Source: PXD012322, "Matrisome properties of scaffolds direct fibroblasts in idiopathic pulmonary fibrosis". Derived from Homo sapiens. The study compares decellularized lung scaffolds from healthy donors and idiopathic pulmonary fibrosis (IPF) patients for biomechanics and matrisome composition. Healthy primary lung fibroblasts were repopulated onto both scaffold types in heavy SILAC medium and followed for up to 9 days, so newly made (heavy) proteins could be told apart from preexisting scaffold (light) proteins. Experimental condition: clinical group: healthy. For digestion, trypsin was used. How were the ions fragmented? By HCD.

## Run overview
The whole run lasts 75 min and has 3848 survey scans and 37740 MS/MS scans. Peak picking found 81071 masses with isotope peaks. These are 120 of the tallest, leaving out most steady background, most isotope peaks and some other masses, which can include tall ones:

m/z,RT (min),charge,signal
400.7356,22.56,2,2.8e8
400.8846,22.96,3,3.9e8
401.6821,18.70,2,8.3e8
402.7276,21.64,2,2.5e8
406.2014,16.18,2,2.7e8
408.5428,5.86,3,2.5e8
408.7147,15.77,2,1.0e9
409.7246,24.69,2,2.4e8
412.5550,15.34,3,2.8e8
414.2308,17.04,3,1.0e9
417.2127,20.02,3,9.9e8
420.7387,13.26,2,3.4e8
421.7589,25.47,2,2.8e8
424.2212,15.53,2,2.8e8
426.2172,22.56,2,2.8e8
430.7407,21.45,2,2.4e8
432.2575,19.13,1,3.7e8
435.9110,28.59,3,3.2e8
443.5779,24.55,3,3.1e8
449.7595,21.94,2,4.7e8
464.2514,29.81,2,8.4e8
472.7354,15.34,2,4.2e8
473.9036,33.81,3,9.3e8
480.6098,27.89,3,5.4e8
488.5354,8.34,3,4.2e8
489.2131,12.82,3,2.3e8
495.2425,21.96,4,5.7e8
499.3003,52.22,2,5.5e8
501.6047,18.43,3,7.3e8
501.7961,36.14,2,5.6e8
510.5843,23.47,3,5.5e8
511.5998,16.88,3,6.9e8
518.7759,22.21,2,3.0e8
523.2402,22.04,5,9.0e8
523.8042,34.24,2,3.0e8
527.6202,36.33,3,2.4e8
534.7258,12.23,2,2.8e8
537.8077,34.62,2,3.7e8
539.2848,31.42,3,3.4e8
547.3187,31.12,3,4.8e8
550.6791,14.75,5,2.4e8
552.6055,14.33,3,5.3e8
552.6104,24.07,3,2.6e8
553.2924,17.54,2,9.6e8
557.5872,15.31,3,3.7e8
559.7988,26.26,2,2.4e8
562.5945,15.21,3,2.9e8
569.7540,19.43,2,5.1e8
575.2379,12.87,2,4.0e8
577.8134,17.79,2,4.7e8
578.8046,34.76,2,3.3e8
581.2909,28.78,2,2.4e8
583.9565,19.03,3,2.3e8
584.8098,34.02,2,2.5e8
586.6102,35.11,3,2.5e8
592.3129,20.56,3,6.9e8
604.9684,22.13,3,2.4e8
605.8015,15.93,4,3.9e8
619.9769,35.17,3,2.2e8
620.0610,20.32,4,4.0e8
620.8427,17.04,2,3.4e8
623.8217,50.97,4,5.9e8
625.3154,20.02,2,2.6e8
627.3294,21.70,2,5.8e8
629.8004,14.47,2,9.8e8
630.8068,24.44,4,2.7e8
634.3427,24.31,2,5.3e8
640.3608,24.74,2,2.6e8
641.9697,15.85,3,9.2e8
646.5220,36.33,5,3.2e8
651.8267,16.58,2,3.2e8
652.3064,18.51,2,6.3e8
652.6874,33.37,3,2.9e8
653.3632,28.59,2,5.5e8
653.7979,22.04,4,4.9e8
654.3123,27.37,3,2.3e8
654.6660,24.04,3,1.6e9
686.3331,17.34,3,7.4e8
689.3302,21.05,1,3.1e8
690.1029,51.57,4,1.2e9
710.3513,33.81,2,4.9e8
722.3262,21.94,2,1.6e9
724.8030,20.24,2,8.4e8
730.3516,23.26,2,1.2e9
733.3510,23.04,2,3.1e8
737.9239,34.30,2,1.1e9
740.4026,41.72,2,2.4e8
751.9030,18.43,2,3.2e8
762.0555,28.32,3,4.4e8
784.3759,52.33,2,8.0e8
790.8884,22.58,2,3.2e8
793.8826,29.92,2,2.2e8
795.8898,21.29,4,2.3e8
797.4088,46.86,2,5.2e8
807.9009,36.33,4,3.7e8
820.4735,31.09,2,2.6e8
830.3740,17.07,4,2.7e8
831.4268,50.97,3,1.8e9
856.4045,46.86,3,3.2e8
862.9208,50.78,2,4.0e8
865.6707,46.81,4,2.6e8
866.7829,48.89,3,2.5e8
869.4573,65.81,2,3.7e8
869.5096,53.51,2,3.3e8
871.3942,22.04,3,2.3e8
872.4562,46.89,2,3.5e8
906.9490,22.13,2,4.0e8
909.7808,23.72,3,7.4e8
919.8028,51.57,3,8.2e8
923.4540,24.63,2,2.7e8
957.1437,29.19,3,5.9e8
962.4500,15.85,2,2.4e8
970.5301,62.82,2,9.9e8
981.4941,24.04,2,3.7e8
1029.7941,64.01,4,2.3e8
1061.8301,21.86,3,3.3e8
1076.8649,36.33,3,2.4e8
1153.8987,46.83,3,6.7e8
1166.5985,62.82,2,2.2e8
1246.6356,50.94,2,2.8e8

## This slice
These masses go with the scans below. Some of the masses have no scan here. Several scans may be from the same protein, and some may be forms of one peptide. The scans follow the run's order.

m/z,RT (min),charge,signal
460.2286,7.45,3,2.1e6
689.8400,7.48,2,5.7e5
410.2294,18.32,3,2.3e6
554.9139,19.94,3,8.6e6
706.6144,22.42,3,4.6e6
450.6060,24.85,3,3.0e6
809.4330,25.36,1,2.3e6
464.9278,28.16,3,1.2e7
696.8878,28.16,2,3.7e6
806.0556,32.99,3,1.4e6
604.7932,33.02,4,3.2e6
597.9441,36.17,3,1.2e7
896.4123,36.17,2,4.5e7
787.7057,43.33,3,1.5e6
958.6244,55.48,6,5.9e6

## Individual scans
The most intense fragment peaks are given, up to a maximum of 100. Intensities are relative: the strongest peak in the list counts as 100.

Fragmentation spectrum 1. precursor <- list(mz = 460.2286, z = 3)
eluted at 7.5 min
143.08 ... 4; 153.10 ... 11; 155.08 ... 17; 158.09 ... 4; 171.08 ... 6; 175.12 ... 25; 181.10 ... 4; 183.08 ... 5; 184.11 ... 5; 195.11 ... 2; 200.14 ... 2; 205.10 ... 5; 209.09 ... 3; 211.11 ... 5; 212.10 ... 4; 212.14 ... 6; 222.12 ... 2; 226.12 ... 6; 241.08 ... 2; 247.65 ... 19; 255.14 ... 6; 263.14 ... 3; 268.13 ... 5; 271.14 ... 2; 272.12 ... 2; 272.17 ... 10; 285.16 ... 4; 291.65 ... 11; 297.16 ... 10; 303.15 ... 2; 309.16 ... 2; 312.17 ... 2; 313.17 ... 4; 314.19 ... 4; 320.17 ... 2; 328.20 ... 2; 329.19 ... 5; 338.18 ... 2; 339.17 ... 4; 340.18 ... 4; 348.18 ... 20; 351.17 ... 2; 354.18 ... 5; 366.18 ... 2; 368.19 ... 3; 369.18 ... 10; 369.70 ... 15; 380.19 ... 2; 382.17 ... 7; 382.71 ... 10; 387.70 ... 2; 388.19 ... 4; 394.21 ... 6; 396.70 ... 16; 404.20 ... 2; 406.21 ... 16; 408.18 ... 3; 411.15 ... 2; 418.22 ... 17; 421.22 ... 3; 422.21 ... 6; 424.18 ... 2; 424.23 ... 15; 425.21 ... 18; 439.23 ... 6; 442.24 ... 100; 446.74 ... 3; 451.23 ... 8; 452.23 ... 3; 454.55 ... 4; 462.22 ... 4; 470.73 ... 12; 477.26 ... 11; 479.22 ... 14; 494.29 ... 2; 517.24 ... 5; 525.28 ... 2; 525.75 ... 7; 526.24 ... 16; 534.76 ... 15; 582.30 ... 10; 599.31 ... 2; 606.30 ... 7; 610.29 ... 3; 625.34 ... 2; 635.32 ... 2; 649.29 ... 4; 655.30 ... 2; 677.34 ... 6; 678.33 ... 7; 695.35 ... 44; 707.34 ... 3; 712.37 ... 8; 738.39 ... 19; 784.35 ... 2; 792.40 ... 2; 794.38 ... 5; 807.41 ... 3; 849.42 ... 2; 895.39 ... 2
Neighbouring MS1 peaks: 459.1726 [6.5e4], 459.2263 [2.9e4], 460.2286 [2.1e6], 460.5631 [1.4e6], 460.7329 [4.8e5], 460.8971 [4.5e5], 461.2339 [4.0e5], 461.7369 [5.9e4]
Candidates:
1. [Gln->pyro-Glu]-QAKQESTEYRR: 99%
Assignments:
155.08	a2
158.09	y1-NH3
175.12	y1
183.08	b2
247.65	y3++
312.17	y4++
314.19	y2-NH3
328.20	internal AKQ
354.18	y5-NH3++
406.21	y6++
421.22	b4-H2O
422.21	b4-NH3
439.23	b4
454.55	precursor-NH3+++
470.73	y7++
477.26	y3-NH3
494.29	y3
525.75	y8-H2O++
526.24	y8-NH3++
534.76	y8++
606.30	y4-NH3
655.30	b6
707.34	y5-NH3
794.38	y6-NH3

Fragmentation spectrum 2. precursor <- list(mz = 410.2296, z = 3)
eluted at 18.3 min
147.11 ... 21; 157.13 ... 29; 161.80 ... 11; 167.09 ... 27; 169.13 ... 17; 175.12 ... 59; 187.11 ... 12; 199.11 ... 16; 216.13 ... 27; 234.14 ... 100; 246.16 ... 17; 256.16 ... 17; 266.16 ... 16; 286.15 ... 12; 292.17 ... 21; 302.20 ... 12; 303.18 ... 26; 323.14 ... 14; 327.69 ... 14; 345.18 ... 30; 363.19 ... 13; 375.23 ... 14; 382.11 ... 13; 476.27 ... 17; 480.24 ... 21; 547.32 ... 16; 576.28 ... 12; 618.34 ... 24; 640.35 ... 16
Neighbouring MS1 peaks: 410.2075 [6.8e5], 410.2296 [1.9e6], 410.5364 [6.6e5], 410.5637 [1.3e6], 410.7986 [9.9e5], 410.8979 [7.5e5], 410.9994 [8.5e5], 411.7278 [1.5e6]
Candidates:
1. HKMTIAALESK: 99%
Assignments:
147.11	y1
199.11	b3++
216.13	y2-H2O
234.14	y2
256.16	internal IAA
266.16	b2
345.18	y3-H2O
363.19	y3
476.27	y4
480.24	b4-H2O
547.32	y5
618.34	y6

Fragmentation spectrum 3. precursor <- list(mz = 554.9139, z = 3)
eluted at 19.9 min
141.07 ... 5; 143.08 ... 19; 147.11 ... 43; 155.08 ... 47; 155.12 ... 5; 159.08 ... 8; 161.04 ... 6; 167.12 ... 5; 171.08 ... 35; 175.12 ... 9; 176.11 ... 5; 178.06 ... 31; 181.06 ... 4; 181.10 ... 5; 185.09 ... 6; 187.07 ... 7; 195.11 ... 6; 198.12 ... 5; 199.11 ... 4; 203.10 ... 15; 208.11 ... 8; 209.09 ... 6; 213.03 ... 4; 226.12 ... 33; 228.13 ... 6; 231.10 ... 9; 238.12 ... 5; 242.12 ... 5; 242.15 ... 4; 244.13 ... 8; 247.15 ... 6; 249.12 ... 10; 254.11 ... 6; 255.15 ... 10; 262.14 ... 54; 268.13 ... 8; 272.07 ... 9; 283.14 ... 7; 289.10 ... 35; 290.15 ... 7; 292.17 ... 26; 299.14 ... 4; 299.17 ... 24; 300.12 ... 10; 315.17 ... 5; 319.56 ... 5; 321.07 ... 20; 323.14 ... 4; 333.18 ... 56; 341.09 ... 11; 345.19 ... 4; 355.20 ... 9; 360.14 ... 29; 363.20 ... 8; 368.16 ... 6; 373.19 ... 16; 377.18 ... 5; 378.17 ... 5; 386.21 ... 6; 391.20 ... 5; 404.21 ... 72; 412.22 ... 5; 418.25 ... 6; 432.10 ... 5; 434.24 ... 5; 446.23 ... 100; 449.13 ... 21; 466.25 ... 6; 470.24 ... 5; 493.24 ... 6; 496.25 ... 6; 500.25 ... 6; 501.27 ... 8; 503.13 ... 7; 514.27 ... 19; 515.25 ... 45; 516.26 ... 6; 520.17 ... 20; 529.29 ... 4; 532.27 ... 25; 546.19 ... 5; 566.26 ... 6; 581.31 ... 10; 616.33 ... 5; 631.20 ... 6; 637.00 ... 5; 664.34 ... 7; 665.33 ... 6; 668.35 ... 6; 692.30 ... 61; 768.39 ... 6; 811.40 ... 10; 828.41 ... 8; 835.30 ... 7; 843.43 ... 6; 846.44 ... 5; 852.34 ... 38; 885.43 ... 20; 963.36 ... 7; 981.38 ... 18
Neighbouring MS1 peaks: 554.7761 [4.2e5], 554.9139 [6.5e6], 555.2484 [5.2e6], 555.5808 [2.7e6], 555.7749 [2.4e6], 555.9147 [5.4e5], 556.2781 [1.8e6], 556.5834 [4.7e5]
Candidates:
1. YKAAFTEC[Carbamidomethyl]C[Carbamidomethyl]QAADK: 99%
Assignments:
147.11	y1
244.13	y2-H2O
262.14	y2
290.15	internal AAF
292.17	b2
315.17	y3-H2O
333.18	y3
345.19	b3-H2O
360.14	internal C[Carbamidomethyl]QA
363.20	b3
378.17	internal FTE
386.21	y4-H2O
391.20	internal AAFT
404.21	y4
418.25	internal KAAF
434.24	b4
449.13	internal C[Carbamidomethyl]C[Carbamidomethyl]Q
514.27	y5-H2O
515.25	y5-NH3
520.17	internal C[Carbamidomethyl]C[Carbamidomethyl]QA
532.27	y5
581.31	b5
664.34	b6-H2O
665.33	b6-NH3
692.30	y6
811.40	b7
835.30	y7-NH3
852.34	y7
963.36	y8-H2O
981.38	y8

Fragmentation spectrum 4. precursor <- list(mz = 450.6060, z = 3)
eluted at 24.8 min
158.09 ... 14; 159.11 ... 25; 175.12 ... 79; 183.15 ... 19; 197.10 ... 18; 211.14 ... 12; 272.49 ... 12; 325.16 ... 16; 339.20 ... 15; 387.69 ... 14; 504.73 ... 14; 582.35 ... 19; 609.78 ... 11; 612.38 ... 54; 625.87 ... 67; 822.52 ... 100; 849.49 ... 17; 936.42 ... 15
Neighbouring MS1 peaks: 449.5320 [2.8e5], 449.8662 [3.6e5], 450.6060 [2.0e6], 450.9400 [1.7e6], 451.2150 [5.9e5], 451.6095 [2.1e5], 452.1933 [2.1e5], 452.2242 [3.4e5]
Candidates:
1. VSGAGRPLPLQVR: 90%
Assignments:
158.09	y1-NH3
159.11	a2
175.12	y1
183.15	internal PL-CO
211.14	internal PL
339.20	internal PLQ
582.35	y11++
612.38	y5
625.87	y12++
822.52	y7

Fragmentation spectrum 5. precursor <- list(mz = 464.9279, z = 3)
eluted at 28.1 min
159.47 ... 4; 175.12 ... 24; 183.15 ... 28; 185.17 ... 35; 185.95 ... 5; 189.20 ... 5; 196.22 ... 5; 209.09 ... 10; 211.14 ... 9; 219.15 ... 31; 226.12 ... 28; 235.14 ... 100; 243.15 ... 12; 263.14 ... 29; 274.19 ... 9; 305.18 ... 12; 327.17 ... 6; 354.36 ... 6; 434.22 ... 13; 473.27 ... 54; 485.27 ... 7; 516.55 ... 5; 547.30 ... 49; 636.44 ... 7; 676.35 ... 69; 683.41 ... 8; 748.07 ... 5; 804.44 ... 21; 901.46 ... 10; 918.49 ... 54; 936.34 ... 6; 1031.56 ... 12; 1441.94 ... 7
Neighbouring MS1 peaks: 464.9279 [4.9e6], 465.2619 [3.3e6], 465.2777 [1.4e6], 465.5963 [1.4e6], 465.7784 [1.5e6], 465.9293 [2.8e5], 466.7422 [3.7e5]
Candidates:
1. VYVINKEIC[Carbamidomethyl]VR: 99%
Assignments:
175.12	y1
235.14	a2
243.15	internal NK
263.14	b2
274.19	y2
434.22	y3
485.27	internal INKE
547.30	y4
676.35	y5
804.44	y6
901.46	y7-NH3
918.49	y7
1031.56	y8

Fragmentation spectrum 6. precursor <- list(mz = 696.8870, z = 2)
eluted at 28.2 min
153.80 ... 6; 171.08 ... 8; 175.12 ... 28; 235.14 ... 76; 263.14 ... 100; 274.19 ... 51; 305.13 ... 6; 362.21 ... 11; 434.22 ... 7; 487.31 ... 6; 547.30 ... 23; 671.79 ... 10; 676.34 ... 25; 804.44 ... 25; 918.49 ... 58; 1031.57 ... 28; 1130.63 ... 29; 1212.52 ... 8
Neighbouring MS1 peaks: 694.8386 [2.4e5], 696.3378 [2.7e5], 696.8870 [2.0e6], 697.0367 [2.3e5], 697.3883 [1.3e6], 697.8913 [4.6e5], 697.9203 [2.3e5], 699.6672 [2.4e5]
Same neutral mass as scan 5, at another charge and at about the same time. The peaks in common include scan 5's y1, y2, y3, y4, y5, y6, y7 and y8.
Candidates:
1. VYVINKEIC[Carbamidomethyl]VR: 99%
Assignments:
175.12	y1
235.14	a2
263.14	b2
274.19	y2
362.21	b3
434.22	y3
547.30	y4
676.34	y5
804.44	y6
918.49	y7
1031.57	y8
1130.63	y9

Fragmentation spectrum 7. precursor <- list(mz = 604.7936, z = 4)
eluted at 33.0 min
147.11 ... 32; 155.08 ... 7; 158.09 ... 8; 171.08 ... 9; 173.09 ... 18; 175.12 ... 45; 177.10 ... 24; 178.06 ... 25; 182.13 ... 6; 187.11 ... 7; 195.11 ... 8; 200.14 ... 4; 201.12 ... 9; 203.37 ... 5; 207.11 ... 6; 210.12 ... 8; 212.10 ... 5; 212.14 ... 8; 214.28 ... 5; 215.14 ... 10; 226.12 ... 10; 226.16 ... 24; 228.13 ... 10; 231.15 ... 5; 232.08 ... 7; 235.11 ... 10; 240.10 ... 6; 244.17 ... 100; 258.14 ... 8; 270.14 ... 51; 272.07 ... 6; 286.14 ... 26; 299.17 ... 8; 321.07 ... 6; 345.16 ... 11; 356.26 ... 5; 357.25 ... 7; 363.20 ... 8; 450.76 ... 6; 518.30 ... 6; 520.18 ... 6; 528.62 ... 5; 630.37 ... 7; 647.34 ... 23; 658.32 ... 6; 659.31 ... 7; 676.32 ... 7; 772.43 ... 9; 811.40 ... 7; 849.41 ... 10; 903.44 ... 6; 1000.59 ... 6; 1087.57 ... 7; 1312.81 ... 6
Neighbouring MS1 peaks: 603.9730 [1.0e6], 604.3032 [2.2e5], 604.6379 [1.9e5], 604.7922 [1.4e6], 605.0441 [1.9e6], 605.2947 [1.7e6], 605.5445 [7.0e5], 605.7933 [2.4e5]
Relative to scan 3, the neutral mass is about 753.43 Da heavier. The peaks in common include that scan's b3, b7 and y1.
Candidates:
1. YKAAFTEC[Carbamidomethyl]C[Carbamidomethyl]QAADKAAC[Carbamidomethyl]LLPK: 90%
Assignments:
147.11	y1
226.16	y2-H2O
244.17	y2
345.16	internal AC[Carbamidomethyl]L
357.25	y3
363.20	b3
450.76	y8++
630.37	y5
772.43	y7
811.40	b7

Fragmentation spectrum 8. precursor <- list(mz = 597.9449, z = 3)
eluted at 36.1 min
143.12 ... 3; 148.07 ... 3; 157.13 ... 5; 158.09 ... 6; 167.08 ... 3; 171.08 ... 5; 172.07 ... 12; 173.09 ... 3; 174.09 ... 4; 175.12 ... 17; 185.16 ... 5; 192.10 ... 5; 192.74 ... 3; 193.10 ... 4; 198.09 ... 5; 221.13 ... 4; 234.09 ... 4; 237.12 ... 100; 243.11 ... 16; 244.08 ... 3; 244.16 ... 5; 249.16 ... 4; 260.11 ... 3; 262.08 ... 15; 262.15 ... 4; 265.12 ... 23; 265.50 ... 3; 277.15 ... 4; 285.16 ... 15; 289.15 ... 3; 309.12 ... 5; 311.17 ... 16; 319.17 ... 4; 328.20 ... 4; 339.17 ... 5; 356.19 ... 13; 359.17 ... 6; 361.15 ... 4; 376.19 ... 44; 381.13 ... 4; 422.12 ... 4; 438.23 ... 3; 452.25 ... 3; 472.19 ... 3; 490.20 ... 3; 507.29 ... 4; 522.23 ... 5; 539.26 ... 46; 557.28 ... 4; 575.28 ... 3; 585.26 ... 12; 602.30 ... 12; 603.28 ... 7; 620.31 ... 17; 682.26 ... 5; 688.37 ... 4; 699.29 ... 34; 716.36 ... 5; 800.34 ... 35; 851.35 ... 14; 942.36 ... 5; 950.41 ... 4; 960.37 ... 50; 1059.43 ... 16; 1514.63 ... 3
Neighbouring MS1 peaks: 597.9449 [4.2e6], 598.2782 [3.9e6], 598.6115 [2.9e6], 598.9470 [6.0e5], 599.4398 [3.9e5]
Candidates:
1. TYLGNALVC[Carbamidomethyl]TC[Carbamidomethyl]YGGSR: 99%
Assignments:
158.09	y1-NH3
172.07	internal GN
175.12	y1
234.09	internal C[Carbamidomethyl]T-CO
237.12	a2
243.11	internal GNA
244.08	internal C[Carbamidomethyl]T-H2O
249.16	internal YL-CO
260.11	internal VC[Carbamidomethyl]
262.08	internal C[Carbamidomethyl]T
262.15	y2
265.12	b2
277.15	internal YL
285.16	internal LGN
319.17	y3
356.19	internal LGNA
359.17	y4-NH3
361.15	internal VC[Carbamidomethyl]T
376.19	y4
381.13	internal C[Carbamidomethyl]YG
422.12	internal C[Carbamidomethyl]TC[Carbamidomethyl]
522.23	y5-NH3
539.26	y5
602.30	b6-H2O
603.28	b6-NH3
620.31	b6
682.26	y6-NH3
699.29	y6
716.36	b7-NH3
800.34	y7
942.36	y8-H2O
960.37	y8
1059.43	y9

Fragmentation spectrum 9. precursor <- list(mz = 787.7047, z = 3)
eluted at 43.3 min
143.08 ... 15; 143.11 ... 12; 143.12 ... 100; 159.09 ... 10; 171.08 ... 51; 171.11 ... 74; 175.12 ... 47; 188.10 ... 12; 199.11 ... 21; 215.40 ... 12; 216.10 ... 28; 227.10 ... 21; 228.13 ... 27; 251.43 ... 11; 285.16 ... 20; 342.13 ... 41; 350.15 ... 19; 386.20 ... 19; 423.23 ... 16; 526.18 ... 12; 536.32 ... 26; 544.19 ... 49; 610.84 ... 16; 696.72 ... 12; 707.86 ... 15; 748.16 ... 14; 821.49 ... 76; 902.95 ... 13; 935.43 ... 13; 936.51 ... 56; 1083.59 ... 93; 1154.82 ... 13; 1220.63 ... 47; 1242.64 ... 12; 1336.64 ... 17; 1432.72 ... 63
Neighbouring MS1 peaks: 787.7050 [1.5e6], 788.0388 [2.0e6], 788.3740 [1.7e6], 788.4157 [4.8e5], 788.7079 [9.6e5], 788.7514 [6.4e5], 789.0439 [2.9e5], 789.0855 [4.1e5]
Candidates:
1. GLNTPEDSDPDHFDTAILFTR: 99%
Assignments:
143.12	a2
171.11	b2
175.12	y1
188.10	internal NT-CO
199.11	internal TP
216.10	internal NT
227.10	internal PE
228.13	internal LN
285.16	b3
342.13	internal PED
350.15	internal PDH
386.20	b4
423.23	y3
536.32	y4
544.19	internal PEDSD
707.86	y12-H2O++
821.49	y7
936.51	y8
1083.59	y9
1220.63	y10
1432.72	y12

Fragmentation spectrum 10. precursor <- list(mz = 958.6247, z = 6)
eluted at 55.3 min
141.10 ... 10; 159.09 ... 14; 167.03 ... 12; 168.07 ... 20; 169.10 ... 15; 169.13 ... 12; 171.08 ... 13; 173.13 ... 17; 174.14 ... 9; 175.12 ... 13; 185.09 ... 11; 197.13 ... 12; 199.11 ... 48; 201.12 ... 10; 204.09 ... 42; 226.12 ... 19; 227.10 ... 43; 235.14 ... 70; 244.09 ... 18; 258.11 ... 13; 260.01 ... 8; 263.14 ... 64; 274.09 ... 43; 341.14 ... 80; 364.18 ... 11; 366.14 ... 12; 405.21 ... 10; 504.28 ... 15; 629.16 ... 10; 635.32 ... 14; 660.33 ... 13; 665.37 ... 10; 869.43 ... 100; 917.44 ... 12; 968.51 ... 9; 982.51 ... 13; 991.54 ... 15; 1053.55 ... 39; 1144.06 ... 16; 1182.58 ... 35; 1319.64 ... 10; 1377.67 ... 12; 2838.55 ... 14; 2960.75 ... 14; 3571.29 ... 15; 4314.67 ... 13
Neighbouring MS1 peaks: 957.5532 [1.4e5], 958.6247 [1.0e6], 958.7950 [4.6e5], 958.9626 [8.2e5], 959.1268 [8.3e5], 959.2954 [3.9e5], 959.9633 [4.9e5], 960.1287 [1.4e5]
Candidates: no confident match

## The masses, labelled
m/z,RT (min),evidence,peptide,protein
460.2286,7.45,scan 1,[Gln->pyro-Glu]-QAKQESTEYRR,VIM
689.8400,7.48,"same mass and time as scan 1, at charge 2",[Gln->pyro-Glu]-QAKQESTEYRR,VIM
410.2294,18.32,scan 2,HKMTIAALESK,MYH14
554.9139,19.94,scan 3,YKAAFTEC[Carbamidomethyl]C[Carbamidomethyl]QAADK,ALB
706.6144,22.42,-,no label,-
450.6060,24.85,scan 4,VSGAGRPLPLQVR,CELSR1
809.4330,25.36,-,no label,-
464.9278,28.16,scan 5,VYVINKEIC[Carbamidomethyl]VR,MFAP2
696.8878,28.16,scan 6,VYVINKEIC[Carbamidomethyl]VR,MFAP2
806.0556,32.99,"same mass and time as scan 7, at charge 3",YKAAFTEC[Carbamidomethyl]C[Carbamidomethyl]QAADKAAC[Carbamidomethyl]LLPK,ALB
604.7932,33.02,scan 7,YKAAFTEC[Carbamidomethyl]C[Carbamidomethyl]QAADKAAC[Carbamidomethyl]LLPK,ALB
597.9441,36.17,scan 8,TYLGNALVC[Carbamidomethyl]TC[Carbamidomethyl]YGGSR,FN1
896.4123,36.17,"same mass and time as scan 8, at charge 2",TYLGNALVC[Carbamidomethyl]TC[Carbamidomethyl]YGGSR,FN1
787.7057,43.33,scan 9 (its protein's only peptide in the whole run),GLNTPEDSDPDHFDTAILFTR,ADAMTS4 (rests on one peptide)
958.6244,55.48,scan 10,no label,-

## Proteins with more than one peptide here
- Scans 3 and 7: 2 peptides of Albumin (ALB, P02768). These scans cover residues 185-205 of its 609 residues.